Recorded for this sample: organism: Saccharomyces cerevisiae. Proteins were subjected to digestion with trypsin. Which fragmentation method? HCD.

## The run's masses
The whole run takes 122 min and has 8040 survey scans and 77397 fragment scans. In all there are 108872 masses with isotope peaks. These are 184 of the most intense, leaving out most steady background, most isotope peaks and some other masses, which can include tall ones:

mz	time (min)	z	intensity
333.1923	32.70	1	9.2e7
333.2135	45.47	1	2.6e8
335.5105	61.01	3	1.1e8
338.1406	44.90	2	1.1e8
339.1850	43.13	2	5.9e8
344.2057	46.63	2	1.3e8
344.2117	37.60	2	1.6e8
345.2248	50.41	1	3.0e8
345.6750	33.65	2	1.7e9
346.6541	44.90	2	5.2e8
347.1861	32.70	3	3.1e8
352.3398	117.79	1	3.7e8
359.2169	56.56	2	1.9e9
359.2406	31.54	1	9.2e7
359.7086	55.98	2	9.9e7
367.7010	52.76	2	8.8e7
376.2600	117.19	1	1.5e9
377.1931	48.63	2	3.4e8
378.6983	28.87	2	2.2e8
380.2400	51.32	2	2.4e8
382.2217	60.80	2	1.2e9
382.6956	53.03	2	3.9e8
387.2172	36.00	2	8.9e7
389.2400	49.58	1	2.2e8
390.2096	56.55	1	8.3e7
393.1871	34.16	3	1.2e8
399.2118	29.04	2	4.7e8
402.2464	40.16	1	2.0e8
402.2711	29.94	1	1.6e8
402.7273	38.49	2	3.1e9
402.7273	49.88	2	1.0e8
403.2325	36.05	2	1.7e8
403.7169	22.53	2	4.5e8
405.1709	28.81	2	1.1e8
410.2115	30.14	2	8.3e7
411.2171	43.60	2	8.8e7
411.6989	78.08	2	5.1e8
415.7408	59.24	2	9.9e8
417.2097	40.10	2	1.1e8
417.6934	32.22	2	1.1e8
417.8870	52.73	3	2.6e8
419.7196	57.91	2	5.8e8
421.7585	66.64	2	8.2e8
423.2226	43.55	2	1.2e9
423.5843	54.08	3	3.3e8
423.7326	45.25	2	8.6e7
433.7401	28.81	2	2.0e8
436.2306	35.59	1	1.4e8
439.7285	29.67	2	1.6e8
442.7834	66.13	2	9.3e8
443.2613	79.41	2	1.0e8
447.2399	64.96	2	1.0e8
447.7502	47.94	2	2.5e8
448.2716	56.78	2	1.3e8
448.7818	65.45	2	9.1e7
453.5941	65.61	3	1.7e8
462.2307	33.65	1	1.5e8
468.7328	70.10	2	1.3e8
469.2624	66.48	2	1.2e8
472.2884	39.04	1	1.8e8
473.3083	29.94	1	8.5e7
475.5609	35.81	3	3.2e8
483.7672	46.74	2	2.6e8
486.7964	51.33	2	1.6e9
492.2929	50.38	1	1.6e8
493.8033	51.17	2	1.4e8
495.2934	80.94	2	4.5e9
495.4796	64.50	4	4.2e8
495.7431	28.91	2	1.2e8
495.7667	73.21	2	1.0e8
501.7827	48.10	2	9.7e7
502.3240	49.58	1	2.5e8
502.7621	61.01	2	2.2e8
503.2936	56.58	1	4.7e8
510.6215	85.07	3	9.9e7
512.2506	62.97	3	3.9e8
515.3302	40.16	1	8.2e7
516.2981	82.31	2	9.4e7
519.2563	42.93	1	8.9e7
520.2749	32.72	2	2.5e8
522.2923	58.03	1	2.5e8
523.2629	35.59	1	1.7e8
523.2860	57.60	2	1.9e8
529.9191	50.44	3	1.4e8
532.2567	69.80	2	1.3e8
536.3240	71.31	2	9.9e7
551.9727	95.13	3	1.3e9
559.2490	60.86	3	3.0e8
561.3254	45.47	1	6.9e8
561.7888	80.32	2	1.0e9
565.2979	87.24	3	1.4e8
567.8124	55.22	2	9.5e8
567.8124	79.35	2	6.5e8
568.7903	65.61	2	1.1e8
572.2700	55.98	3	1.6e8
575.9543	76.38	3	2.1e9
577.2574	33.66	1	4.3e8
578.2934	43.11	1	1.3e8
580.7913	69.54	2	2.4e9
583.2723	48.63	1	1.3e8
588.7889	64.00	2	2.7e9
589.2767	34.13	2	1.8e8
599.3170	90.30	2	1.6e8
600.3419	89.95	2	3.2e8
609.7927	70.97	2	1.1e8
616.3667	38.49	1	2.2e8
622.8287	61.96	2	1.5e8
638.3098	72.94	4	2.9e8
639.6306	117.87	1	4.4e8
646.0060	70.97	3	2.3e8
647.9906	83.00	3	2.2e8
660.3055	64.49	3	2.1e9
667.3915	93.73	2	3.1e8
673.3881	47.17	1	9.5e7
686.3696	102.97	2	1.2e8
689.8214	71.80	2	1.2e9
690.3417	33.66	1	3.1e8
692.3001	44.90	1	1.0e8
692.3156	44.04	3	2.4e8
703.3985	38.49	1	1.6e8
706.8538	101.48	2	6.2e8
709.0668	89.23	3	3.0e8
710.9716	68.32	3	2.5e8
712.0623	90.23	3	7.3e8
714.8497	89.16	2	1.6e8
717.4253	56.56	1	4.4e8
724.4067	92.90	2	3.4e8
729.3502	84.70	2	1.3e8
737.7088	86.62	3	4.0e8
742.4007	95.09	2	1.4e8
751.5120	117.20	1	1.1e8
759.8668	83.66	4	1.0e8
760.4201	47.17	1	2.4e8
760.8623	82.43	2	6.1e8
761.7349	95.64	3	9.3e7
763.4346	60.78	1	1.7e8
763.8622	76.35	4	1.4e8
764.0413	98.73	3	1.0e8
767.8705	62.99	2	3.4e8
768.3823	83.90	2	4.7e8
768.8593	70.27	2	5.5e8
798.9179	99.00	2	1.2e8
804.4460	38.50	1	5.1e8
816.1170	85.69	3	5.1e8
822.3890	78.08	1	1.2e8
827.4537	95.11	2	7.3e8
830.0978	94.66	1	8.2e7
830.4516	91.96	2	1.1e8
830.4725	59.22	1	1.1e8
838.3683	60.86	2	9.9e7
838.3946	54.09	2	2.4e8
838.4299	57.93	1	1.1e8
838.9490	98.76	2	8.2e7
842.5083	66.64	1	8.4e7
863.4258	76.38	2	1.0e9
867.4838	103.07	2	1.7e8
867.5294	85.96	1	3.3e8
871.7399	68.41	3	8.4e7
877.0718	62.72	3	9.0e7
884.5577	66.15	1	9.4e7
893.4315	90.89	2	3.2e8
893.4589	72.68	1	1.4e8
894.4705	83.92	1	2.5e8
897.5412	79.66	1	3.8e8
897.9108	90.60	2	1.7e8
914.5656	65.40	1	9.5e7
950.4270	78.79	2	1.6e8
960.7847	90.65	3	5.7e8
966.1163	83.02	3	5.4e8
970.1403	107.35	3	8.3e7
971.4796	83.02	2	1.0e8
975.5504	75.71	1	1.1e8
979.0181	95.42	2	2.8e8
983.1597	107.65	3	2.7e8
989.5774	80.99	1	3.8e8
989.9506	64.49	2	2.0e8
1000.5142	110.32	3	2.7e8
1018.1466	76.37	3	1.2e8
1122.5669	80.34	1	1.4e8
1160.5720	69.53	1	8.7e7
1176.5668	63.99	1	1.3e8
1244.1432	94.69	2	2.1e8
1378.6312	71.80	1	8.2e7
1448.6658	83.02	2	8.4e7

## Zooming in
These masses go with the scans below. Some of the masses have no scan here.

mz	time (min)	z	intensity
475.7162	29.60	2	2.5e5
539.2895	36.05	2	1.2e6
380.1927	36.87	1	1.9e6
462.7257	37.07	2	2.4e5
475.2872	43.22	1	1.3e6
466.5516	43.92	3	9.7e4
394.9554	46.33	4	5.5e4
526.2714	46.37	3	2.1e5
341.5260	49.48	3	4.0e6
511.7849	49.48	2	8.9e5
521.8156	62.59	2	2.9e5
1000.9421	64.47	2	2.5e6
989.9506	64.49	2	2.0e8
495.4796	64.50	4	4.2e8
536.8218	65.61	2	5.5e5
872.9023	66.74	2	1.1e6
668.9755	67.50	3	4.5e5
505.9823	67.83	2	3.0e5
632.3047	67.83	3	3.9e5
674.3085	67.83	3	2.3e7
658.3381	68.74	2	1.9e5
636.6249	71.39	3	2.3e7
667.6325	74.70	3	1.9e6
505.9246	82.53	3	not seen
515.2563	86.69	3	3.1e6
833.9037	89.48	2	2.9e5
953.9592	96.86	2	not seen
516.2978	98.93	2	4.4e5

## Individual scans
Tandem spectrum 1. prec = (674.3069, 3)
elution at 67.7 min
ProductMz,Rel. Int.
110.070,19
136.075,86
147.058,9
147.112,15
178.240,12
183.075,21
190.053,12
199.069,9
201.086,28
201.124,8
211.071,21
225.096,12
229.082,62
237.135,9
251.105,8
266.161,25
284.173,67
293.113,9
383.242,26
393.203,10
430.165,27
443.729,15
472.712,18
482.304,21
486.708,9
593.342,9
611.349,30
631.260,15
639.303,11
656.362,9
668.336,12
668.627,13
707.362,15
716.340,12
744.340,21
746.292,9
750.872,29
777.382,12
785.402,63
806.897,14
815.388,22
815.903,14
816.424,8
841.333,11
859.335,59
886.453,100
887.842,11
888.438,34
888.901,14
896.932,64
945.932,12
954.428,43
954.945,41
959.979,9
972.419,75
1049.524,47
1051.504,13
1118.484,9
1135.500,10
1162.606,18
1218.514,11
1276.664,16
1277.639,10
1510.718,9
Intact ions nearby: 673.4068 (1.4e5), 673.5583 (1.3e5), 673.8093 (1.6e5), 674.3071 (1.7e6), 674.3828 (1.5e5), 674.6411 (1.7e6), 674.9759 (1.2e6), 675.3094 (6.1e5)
Peak identities: 147.112 [y1]; 284.173 [y2]; 383.242 [y3]; 482.304 [y4]; 611.349 [y5]; 785.402 [y6]; 393.203 [y6++]; 886.453 [y7]; 443.729 [y7++]; 1049.524 [y8]; 1162.606 [y9]; 707.362 [y11++]; 750.872 [y12++]; 815.388 [y13++]; 896.932 [y14++]; 954.428 [y15++]; 229.082 [b2]; 859.335 [b7]; 430.165 [b7++]; 972.419 [b8]; 486.708 [b8++]; 266.161 [y2-H2O]; 593.342 [y5-H2O]; 945.932 [y15-NH3++]; 211.071 [b2-H2O]; 1218.514 [b10-H2O]; 201.086 [a2]; 668.627 [prec-NH3+++]; 237.135 [VH internal]; 293.113 [YE internal]; 110.070 [H immonium]; 136.075 [Y immonium]
Rank 1: [+42.0106]-ADYESHNLYTC[+71.0371]EVVHK (prob. 0.30) / another sequence or form (prob. 0.70)

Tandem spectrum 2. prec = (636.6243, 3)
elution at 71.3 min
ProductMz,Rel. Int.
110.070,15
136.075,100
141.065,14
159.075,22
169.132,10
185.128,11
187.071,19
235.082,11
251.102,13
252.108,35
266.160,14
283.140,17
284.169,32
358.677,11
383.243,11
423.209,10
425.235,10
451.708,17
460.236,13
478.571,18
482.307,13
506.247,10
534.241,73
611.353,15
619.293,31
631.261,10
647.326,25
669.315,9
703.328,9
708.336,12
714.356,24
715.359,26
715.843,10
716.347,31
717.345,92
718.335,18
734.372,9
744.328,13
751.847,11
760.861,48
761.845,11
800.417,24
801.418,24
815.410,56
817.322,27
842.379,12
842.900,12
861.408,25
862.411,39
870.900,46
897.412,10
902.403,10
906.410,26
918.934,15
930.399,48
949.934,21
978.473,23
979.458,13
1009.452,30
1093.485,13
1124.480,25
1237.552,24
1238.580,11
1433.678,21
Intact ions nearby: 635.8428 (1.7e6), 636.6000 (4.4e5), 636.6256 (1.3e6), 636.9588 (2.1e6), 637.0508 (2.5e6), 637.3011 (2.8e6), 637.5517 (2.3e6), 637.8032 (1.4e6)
Peak identities: 284.169 [y2]; 383.243 [y3]; 482.307 [y4]; 611.353 [y5]; 714.356 [y6]; 815.410 [y7]; 978.473 [y8]; 715.359 [y12++]; 861.408 [y14++]; 187.071 [b2]; 817.322 [b7]; 930.399 [b8]; 266.160 [y2-H2O]; 159.075 [a2]; 902.403 [a8]; 110.070 [H immonium]; 136.075 [Y immonium]
Rank 1: ADYESHNLYTCEVVHK (prob. 0.90)

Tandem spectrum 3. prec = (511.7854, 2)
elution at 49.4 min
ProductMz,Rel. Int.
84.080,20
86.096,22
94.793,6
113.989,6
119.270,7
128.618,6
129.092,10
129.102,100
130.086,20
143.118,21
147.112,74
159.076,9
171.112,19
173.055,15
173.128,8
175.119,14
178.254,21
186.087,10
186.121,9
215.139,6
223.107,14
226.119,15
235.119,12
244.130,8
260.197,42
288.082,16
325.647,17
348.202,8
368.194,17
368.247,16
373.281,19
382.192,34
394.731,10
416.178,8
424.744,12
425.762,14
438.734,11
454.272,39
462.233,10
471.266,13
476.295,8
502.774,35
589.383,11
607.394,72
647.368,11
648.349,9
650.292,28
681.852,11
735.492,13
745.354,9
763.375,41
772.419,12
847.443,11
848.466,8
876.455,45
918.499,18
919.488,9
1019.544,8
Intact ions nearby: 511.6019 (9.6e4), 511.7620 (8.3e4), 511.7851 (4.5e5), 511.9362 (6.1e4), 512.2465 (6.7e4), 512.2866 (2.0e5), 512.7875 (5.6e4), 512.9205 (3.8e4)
Peak identities: 147.112 [y1]; 260.197 [y2]; 373.281 [y3]; 607.394 [y5]; 735.492 [y6]; 368.247 [y6++]; 425.762 [y7++]; 454.272 [y8++]; 173.055 [b2]; 288.082 [b3]; 416.178 [b4]; 650.292 [b6]; 325.647 [b6++]; 763.375 [b7]; 382.192 [b7++]; 876.455 [b8]; 438.734 [b8++]; 129.102 [y1-H2O]; 130.086 [y1-NH3]; 745.354 [b7-H2O]; 848.466 [a8]; 502.774 [prec-H2O++]; 235.119 [PH internal]; 244.130 [DK internal]; 348.202 [PHL internal]; 476.295 [KPHL internal]; 84.080 [K-NH3 immonium]; 86.096 [L/I immonium]
Rank 1: N[Deamidated]GDKPHLLK (prob. 0.99)

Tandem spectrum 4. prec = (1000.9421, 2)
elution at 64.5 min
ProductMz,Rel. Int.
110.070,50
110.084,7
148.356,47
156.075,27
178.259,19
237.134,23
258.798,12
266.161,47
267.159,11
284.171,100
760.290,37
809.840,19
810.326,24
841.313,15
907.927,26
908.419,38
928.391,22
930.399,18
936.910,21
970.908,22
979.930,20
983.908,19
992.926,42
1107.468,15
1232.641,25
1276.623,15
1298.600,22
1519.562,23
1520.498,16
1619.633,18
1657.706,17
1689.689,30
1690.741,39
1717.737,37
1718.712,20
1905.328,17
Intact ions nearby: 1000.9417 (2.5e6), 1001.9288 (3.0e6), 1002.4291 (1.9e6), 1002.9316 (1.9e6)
Peak identities: 284.171 [y2]; 908.419 [y7]; 1298.600 [y10]; 907.927 [y14++]; 930.399 [b8]; 1519.562 [b12]; 760.290 [b12++]; 809.840 [b13++]; 1717.737 [b14]; 266.161 [y2-H2O]; 110.070 [H immonium]
Rank 1: ADYESHNLYTC[Propionamide]EVVHK with a sodium ion in place of a proton (+21.982 Da); the site is not settled (prob. 0.40) / another sequence or form (prob. 0.60)

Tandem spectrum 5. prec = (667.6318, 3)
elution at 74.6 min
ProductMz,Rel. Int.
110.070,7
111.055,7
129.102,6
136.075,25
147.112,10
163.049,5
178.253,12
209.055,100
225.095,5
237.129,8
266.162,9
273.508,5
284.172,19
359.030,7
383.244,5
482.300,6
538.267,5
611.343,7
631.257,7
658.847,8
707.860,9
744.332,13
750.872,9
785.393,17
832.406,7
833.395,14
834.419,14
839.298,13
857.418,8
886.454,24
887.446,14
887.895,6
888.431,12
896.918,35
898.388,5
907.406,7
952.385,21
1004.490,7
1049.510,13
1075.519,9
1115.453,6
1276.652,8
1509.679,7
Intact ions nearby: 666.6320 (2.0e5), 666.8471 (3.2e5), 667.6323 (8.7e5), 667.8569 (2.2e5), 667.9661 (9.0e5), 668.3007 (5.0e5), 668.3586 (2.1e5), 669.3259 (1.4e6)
Peak identities: 147.112 [y1]; 284.172 [y2]; 383.244 [y3]; 482.300 [y4]; 611.343 [y5]; 785.393 [y6]; 886.454 [y7]; 1049.510 [y8]; 1276.652 [y10]; 750.872 [y12++]; 896.918 [y14++]; 209.055 [b2]; 839.298 [b7]; 952.385 [b8]; 1115.453 [b9]; 129.102 [y1-H2O]; 266.162 [y2-H2O]; 110.070 [H immonium]; 136.075 [Y immonium]
Rank 1: ADYESHNLYTC[Propionamide]EVVHK with a sodium ion in place of a proton (+21.982 Da); the site is not settled (prob. 0.40) / another sequence or form (prob. 0.60)

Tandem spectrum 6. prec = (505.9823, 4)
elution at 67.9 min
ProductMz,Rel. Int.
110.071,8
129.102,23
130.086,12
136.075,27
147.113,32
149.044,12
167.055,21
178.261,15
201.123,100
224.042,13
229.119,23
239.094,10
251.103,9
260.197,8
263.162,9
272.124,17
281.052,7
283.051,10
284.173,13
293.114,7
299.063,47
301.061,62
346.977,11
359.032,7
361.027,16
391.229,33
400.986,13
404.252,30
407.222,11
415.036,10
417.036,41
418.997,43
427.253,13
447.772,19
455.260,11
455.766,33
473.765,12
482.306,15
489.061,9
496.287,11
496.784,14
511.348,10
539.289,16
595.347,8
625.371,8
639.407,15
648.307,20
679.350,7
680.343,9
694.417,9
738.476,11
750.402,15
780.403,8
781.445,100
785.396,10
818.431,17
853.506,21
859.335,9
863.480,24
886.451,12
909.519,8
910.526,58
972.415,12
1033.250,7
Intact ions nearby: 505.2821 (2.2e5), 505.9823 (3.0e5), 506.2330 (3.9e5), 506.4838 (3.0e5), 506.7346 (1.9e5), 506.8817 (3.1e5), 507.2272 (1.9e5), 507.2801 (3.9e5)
Peak identities: 147.113 [y1]; 284.173 [y2]; 482.306 [y4]; 785.396 [y6]; 886.451 [y7]; 859.335 [b7]; 972.415 [b8]; 129.102 [y1-H2O]; 130.086 [y1-NH3]; 110.071 [H immonium]; 136.075 [Y immonium]
Rank 1: [+42.0106]-ADYESHNLYTC[+71.0371]EVVHK (prob. 0.35) / another sequence or form (prob. 0.65)

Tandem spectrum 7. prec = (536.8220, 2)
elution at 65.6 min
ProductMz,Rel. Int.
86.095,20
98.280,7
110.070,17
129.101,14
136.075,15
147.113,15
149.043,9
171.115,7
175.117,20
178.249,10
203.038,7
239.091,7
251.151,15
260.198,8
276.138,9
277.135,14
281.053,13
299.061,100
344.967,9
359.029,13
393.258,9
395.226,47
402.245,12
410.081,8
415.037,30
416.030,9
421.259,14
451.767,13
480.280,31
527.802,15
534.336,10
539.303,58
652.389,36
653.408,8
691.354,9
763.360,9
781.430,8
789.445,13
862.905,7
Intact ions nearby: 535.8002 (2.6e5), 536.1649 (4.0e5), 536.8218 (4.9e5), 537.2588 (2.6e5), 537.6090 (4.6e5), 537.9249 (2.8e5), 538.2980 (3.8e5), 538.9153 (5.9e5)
Peak identities: 175.117 [y1]; 402.245 [y3]; 539.303 [y4]; 652.389 [y5]; 789.445 [y6]; 395.226 [y6++]; 451.767 [y7++]; 480.280 [y8++]; 171.115 [b2]; 421.259 [b4]; 534.336 [b5]; 393.258 [a4]; 251.151 [LH internal]; 86.095 [L/I immonium]; 110.070 [H immonium]
Rank 1: IGLHIHNIR (prob. 0.99)

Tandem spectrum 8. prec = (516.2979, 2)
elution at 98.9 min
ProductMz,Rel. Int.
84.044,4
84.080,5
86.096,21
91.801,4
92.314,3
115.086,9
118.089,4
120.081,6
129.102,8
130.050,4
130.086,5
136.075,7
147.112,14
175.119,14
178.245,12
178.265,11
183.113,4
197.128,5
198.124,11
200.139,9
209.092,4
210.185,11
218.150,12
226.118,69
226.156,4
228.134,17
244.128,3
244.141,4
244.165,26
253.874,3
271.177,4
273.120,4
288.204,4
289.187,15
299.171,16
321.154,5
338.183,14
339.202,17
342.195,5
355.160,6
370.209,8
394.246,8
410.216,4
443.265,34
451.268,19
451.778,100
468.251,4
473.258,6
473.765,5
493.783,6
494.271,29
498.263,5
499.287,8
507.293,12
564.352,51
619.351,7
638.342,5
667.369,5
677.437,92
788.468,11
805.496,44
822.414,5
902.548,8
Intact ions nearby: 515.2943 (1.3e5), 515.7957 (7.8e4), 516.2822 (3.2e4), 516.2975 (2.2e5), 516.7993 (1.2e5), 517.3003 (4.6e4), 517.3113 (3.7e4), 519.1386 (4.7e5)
Peak identities: 175.119 [y1]; 338.183 [y2]; 451.268 [y3]; 564.352 [y4]; 677.437 [y5]; 805.496 [y6]; 902.548 [y7]; 451.778 [y7++]; 130.050 [b1]; 355.160 [b3]; 468.251 [b4]; 321.154 [y2-NH3]; 788.468 [y6-NH3]; 443.265 [y7-NH3++]; 209.092 [b2-H2O]; 507.293 [prec-H2O++]; 198.124 [PQ-CO internal]; 226.118 [PQ internal]; 339.202 [PQL internal]; 84.044 [Q-NH3 immonium]; 86.096 [L/I immonium]; 136.075 [Y immonium]
Rank 1: [Acetyl]-SPQLLIYR (prob. 0.75) / [Acetyl]-SPQILIYR (prob. 0.15)

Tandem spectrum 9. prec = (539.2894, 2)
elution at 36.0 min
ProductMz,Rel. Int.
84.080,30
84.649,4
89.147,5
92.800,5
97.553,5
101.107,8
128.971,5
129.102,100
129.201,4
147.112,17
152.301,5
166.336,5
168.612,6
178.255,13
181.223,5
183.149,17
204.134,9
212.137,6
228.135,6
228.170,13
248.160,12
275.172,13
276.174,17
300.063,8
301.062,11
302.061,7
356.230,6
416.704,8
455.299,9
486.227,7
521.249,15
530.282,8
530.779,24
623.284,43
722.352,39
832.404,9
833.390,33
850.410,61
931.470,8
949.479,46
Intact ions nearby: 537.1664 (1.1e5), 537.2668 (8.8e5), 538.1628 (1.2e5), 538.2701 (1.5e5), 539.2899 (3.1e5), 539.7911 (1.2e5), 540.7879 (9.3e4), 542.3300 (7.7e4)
Peak identities: 147.112 [y1]; 248.160 [y2]; 623.284 [y5]; 722.352 [y6]; 850.410 [y7]; 949.479 [y8]; 228.170 [b2]; 356.230 [b3]; 455.299 [b4]; 931.470 [b8]; 129.102 [y1-H2O]; 832.404 [y7-H2O]; 833.390 [y7-NH3]; 416.704 [y7-H2O++]; 101.107 [a1]; 530.282 [prec-H2O++]; 530.779 [prec-NH3++]; 228.135 [VQ internal]; 84.080 [K-NH3 immonium]
Rank 1: KVQVSC[+71.0371]NTK (prob. 0.90)

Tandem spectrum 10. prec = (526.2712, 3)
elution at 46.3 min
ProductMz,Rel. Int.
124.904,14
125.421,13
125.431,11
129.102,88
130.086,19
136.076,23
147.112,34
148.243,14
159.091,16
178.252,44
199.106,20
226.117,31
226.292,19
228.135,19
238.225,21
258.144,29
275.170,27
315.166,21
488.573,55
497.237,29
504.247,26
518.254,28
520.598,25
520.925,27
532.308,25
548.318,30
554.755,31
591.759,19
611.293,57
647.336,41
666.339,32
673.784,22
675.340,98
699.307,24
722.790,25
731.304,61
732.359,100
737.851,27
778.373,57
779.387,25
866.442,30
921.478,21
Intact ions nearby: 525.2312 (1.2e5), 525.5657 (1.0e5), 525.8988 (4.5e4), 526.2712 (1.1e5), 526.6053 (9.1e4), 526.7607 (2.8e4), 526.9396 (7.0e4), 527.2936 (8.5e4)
Peak identities: 147.112 [y1]; 275.170 [y2]; 532.308 [y4]; 647.336 [y5]; 778.373 [y6]; 497.237 [y8++]; 554.755 [y9++]; 611.293 [y10++]; 675.340 [y11++]; 732.359 [y12++]; 488.573 [y12+++]; 228.135 [b2]; 129.102 [y1-H2O]; 130.086 [y1-NH3]; 258.144 [y2-NH3]; 315.166 [y5-H2O++]; 666.339 [y11-H2O++]; 520.598 [prec-NH3+++]
Rank 1: INKLDSQMDKEQK (prob. 0.99)

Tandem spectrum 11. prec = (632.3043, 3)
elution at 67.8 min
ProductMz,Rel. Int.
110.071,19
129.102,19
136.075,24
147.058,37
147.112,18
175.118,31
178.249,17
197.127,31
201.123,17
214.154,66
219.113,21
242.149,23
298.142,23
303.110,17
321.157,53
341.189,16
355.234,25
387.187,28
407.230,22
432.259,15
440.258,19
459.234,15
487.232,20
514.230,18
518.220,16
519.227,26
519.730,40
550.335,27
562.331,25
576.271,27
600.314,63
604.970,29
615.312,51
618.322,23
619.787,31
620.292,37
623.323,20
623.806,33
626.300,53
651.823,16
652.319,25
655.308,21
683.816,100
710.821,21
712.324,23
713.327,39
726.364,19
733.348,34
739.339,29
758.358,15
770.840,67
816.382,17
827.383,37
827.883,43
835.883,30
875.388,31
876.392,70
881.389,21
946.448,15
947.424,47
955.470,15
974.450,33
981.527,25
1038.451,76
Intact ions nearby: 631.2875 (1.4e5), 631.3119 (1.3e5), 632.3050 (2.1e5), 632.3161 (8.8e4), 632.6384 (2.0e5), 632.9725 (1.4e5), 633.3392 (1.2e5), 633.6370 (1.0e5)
Peak identities: 175.118 [y1]; 432.259 [y3]; 618.322 [y5]; 733.348 [y6]; 1038.451 [y9]; 519.730 [y9++]; 576.271 [y10++]; 619.787 [y11++]; 655.308 [y12++]; 683.816 [y13++]; 770.840 [y14++]; 514.230 [y14+++]; 827.383 [y15++]; 242.149 [b2]; 355.234 [b3]; 600.314 [y5-H2O]; 816.382 [y7-CH4SO]; 974.450 [y9-CH4SO]; 726.364 [b7-H2O]; 214.154 [a2]; 626.300 [prec-H2O+++]; 303.110 [C[+71.0371]GA internal]; 620.292 [y11++ 13C]; 827.883 [y15++ 13C]
Rank 1: QLLC[+71.0371]GASIGTM[+15.9949]DADKER (prob. 0.90)

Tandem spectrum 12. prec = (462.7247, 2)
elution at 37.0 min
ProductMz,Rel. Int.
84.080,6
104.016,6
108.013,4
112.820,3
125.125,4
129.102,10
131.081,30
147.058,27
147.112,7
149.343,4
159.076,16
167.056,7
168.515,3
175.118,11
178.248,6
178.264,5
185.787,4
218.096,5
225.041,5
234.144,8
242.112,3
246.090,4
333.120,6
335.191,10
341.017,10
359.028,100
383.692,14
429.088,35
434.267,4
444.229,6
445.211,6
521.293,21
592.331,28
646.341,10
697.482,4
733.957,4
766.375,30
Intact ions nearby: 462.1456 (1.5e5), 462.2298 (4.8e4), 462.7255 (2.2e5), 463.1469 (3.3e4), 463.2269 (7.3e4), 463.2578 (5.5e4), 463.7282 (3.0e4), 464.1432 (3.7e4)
Peak identities: 147.112 [y1]; 234.144 [y2]; 335.191 [y3]; 521.293 [y5]; 592.331 [y6]; 766.375 [y7]; 383.692 [y7++]; 159.076 [b2]; 333.120 [b3]; 129.102 [y1-H2O]; 131.081 [a2]; 84.080 [K-NH3 immonium]
Rank 1: SAC[+71.0371]ASVTSK (prob. 0.90)

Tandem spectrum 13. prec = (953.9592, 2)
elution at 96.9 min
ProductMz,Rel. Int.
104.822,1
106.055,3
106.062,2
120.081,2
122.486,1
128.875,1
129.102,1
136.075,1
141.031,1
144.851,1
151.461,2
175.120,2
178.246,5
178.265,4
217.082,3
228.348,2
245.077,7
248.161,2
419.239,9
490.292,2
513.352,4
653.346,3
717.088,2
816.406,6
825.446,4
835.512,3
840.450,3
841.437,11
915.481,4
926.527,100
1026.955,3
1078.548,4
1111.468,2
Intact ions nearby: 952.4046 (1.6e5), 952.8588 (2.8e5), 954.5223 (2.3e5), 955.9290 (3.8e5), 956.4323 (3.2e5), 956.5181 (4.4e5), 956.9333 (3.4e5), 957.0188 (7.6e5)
Peak identities: 248.161 [y2]; 490.292 [y4]; 653.346 [y5]; 816.406 [y6]; 915.481 [y7]; 1078.548 [y8]; 245.077 [b2]; 129.102 [y1-H2O]; 217.082 [a2]; 136.075 [Y immonium]
Rank 1: DEVSGNNLYVYYIETK (prob. 0.90)

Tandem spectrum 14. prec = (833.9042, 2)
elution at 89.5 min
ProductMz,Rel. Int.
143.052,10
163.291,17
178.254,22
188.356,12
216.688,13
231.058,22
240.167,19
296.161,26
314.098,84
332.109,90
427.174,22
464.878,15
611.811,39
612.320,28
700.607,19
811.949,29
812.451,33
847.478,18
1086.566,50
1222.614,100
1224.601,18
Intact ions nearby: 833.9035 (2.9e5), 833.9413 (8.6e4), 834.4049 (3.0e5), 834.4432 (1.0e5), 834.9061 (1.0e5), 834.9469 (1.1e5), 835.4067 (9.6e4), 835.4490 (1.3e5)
Peak identities: 847.478 [y7]; 1222.614 [y10]; 611.811 [y10++]; 231.058 [b2]; 332.109 [b3]; 314.098 [b3-H2O]
Rank 1: DDTLPDYC[+71.0371]TAIQLK (prob. 0.90)

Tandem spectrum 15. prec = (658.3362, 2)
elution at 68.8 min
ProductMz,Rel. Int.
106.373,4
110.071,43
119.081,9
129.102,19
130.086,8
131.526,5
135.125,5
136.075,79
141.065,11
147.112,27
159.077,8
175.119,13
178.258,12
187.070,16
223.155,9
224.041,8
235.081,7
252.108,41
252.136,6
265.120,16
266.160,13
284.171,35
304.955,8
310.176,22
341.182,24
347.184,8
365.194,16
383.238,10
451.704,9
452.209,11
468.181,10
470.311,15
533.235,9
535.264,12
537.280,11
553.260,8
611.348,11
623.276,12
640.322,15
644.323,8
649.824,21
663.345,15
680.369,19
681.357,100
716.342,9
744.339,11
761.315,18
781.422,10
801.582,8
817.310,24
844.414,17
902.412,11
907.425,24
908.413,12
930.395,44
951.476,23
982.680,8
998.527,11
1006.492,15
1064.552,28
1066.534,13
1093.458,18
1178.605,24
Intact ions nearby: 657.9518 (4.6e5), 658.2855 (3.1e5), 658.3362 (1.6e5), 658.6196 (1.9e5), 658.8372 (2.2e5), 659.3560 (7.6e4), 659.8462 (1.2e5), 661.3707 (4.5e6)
Peak identities: 147.112 [y1]; 310.176 [y2]; 951.476 [y8]; 1064.552 [y9]; 1178.605 [y10]; 252.108 [b2]; 365.194 [b3]; 623.276 [b5]; 907.425 [b8]; 1006.492 [b9]; 129.102 [y1-H2O]; 130.086 [y1-NH3]; 235.081 [b2-NH3]; 347.184 [b3-H2O]; 649.824 [prec-NH3++]; 110.071 [H immonium]; 136.075 [Y immonium]
Rank 1: HNIEELGNVYK (prob. 0.99)

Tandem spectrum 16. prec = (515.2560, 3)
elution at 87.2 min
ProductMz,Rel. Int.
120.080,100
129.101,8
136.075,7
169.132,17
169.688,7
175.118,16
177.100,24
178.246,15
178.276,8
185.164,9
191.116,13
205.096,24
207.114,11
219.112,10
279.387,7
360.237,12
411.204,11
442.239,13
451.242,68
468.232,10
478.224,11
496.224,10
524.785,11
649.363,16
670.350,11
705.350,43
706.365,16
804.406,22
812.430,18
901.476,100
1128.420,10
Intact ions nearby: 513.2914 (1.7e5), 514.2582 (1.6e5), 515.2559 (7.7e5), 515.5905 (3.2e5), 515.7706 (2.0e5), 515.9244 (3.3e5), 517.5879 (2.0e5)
Peak identities: no ion series assigned
Rank 1: not identified

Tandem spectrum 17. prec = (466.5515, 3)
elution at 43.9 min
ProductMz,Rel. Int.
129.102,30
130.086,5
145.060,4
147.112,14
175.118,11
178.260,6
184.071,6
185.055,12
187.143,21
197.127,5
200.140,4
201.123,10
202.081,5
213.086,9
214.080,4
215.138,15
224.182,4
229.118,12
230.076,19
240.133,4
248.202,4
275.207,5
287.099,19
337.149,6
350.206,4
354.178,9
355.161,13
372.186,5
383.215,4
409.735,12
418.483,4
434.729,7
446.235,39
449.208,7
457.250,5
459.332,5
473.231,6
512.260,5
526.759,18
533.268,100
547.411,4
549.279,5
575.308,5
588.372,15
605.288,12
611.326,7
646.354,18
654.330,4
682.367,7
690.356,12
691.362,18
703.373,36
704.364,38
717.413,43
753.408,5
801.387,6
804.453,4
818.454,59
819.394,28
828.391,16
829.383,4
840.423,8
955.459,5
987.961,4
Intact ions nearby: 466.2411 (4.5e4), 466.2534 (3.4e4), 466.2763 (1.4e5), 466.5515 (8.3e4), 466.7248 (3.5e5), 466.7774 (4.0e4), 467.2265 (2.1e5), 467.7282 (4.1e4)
Peak identities: 175.118 [y1]; 383.215 [y3]; 512.260 [y4]; 611.326 [y5]; 682.367 [y6]; 753.408 [y7]; 840.423 [y8]; 955.459 [y9]; 526.759 [y10++]; 145.060 [b2]; 214.080 [b3-H2O]
Rank 1: SGSNPDSAAVEHAR (prob. 0.90)

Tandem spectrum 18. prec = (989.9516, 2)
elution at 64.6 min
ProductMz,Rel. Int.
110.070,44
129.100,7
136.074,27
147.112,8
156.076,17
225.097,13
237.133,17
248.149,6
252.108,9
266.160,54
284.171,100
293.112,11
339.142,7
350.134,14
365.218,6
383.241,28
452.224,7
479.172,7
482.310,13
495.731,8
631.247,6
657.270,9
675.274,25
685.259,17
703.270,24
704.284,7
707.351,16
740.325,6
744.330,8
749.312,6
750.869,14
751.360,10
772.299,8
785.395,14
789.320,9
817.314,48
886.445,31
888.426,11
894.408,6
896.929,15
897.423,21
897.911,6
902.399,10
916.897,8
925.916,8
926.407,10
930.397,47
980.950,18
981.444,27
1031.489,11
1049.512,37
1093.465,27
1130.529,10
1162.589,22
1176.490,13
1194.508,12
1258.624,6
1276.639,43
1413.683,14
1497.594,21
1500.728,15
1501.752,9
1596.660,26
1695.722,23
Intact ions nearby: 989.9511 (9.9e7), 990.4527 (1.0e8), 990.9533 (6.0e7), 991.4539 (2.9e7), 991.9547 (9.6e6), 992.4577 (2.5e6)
Relative to scan 2, this peptide measures about 71.04 Da heavier. Recurring here: that scan's b7, b8, y2, y3 and y4. Moved by the same mass, divided by the ion's charge: scan 2's y6 to 785.395, y7 to 886.445, y8 to 1049.512, y12++ to 750.869, y14++ to 896.929.
Peak identities: 147.112 [y1]; 284.171 [y2]; 383.241 [y3]; 482.310 [y4]; 785.395 [y6]; 886.445 [y7]; 1049.512 [y8]; 1162.589 [y9]; 1276.639 [y10]; 1413.683 [y11]; 707.351 [y11++]; 1500.728 [y12]; 750.869 [y12++]; 896.929 [y14++]; 350.134 [b3]; 479.172 [b4]; 703.270 [b6]; 817.314 [b7]; 930.397 [b8]; 1093.465 [b9]; 1194.508 [b10]; 1497.594 [b12]; 749.312 [b12++]; 1596.660 [b13]; 1695.722 [b14]; 916.897 [b15++]; 266.160 [y2-H2O]; 1031.489 [y8-H2O]; 1258.624 [y10-H2O]; 685.259 [b6-H2O]; 1176.490 [b10-H2O]; 675.274 [a6]; 789.320 [a7]; 902.399 [a8]; 980.950 [prec-H2O++]; 981.444 [prec-NH3++]; 225.097 [SH internal]; 237.133 [VH internal]; 252.108 [HN internal]; 293.112 [YE internal]; 339.142 [SHN internal]; 452.224 [SHNL internal]; 110.070 [H immonium]; 136.074 [Y immonium]; 897.423 [y14++ 13C]
Rank 1: ADYESHNLYTC[+71.0371]EVVHK (prob. 0.90)

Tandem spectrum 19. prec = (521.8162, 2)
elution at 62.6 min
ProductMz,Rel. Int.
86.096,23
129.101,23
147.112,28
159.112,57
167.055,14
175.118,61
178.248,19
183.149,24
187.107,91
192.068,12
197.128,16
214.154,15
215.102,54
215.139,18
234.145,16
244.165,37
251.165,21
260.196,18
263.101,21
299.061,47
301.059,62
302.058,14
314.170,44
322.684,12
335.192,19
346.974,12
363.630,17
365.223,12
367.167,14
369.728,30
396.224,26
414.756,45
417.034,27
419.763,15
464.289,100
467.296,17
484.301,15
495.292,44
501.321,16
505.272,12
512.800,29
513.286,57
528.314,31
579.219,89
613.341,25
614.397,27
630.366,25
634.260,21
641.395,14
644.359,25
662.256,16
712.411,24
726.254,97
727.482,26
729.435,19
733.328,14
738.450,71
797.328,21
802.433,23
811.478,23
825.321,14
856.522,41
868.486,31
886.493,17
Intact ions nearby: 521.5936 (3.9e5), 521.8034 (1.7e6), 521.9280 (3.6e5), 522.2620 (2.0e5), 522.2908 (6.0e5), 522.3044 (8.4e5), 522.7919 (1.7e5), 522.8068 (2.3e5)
Peak identities: 147.112 [y1]; 244.165 [y2]; 614.397 [y5]; 727.482 [y6]; 856.522 [y7]; 187.107 [b2]; 129.101 [y1-H2O]; 419.763 [y7-H2O++]; 159.112 [a2]; 86.096 [L/I immonium]
Rank 1: SVELTIRPK (prob. 0.98)

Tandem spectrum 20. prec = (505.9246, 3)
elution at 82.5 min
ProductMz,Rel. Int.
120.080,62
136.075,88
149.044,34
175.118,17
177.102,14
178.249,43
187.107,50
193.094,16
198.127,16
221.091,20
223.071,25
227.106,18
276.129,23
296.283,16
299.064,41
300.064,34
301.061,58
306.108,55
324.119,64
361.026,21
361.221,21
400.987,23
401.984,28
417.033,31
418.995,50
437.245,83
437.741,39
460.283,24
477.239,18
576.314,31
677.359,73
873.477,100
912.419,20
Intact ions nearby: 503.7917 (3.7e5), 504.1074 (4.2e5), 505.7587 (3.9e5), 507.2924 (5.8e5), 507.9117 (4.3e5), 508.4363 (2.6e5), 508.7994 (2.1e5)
Peak identities: 175.118 [y1]; 576.314 [y5]; 677.359 [y6]; 873.477 [y8]; 437.245 [y8++]; 221.091 [b2]; 193.094 [a2]; 120.080 [F immonium]; 136.075 [Y immonium]
Rank 1: YGFAGFPVTTDGKR (prob. 0.90)

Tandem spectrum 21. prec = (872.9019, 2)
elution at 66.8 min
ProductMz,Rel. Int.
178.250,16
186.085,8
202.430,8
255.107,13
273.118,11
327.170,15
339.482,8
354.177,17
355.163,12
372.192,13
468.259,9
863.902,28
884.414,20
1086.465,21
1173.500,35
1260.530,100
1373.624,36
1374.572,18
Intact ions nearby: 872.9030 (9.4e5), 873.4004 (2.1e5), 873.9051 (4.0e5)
Peak identities: 884.414 [y8]; 1086.465 [y10]; 1173.500 [y11]; 1260.530 [y12]; 1373.624 [y13]; 186.085 [b2]; 273.118 [b3]; 372.192 [b4]; 255.107 [b3-H2O]; 354.177 [b4-H2O]; 355.163 [b4-NH3]; 863.902 [prec-H2O++]
Rank 1: QGSVISSSDSSTGFTER (prob. 0.90)

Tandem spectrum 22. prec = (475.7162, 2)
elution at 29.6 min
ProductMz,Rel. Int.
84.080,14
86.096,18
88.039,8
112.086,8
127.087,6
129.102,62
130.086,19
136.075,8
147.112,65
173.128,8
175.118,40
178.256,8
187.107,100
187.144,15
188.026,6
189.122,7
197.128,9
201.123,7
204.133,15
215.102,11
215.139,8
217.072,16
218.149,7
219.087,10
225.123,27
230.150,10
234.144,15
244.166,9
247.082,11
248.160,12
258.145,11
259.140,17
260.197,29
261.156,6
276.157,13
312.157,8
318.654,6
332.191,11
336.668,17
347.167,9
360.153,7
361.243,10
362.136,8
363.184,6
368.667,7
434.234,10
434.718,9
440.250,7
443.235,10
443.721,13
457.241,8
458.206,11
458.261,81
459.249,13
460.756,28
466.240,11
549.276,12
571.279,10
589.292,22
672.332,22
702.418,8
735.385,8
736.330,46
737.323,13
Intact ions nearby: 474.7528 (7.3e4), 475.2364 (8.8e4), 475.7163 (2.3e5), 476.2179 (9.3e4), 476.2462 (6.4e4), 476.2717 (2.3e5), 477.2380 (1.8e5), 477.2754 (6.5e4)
Peak identities: 147.112 [y1]; 204.133 [y2]; 332.191 [y3]; 589.292 [y5]; 736.330 [y6]; 368.667 [y6++]; 215.102 [b2]; 362.136 [b3]; 129.102 [y1-H2O]; 130.086 [y1-NH3]; 571.279 [y5-H2O]; 672.332 [y6-CH4SO]; 336.668 [y6-CH4SO++]; 360.153 [y6-NH3++]; 88.039 [a1]; 187.107 [a2]; 84.080 [K-NH3 immonium]
Rank 1: DVM[Oxidation]EQQGK (prob. 0.98)

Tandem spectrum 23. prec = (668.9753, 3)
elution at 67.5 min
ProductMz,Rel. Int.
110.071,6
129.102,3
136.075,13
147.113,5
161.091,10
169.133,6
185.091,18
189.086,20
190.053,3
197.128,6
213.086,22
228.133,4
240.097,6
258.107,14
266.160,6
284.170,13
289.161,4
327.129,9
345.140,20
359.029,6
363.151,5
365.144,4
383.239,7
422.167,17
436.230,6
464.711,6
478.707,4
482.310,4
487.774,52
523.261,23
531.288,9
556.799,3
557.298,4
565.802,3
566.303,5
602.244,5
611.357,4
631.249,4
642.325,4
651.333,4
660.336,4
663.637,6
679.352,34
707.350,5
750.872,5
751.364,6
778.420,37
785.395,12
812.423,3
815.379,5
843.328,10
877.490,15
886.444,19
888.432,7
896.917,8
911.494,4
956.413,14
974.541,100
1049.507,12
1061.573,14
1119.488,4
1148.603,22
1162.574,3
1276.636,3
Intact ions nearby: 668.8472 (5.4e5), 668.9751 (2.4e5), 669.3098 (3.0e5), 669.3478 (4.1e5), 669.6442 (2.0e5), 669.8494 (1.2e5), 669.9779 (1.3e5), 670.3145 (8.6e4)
Peak identities: 147.113 [y1]; 284.170 [y2]; 383.239 [y3]; 482.310 [y4]; 611.357 [y5]; 785.395 [y6]; 886.444 [y7]; 1049.507 [y8]; 1162.574 [y9]; 1276.636 [y10]; 707.350 [y11++]; 750.872 [y12++]; 815.379 [y13++]; 896.917 [y14++]; 213.086 [b2]; 365.144 [b6++]; 843.328 [b7]; 422.167 [b7++]; 956.413 [b8]; 478.707 [b8++]; 1119.488 [b9]; 129.102 [y1-H2O]; 266.160 [y2-H2O]; 602.244 [b10-NH3++]; 185.091 [a2]; 110.071 [H immonium]; 136.075 [Y immonium]
Rank 1: [+26.0157]-ADYESHNLYTC[+71.0371]EVVHK (prob. 0.35) / another sequence or form (prob. 0.65)

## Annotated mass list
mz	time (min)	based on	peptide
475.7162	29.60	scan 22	DVM[Oxidation]EQQGK
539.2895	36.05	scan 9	KVQVSC[+71.0371]NTK
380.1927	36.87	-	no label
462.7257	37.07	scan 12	SAC[+71.0371]ASVTSK
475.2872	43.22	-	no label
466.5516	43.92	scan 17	SGSNPDSAAVEHAR
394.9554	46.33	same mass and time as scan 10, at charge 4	INKLDSQMDKEQK
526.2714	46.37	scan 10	INKLDSQMDKEQK
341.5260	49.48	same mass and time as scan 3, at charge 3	N[Deamidated]GDKPHLLK
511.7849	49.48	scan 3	N[Deamidated]GDKPHLLK
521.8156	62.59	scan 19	SVELTIRPK
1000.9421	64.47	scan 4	ADYESHNLYTC[Propionamide]EVVHK with a sodium ion in place of a proton (+21.982 Da); the site is not settled (only a guess)
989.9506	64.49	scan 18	ADYESHNLYTC[+71.0371]EVVHK
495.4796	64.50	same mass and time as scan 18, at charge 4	ADYESHNLYTC[+71.0371]EVVHK
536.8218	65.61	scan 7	IGLHIHNIR
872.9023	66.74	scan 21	QGSVISSSDSSTGFTER
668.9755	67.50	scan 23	[+26.0157]-ADYESHNLYTC[+71.0371]EVVHK (only a guess)
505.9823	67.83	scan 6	[+42.0106]-ADYESHNLYTC[+71.0371]EVVHK (only a guess)
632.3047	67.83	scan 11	QLLC[+71.0371]GASIGTM[+15.9949]DADKER
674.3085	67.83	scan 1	[+42.0106]-ADYESHNLYTC[+71.0371]EVVHK (only a guess)
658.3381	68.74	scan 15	HNIEELGNVYK
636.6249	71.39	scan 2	ADYESHNLYTCEVVHK
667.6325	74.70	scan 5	ADYESHNLYTC[Propionamide]EVVHK and a sodium ion in place of a proton (+21.982 Da), position not fixed by the fragments (only a guess)
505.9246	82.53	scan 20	YGFAGFPVTTDGKR
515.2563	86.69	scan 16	no label
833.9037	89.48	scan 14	DDTLPDYC[+71.0371]TAIQLK
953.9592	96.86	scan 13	DEVSGNNLYVYYIETK
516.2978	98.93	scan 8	[Acetyl]-SPQLLIYR (I or L uncertain)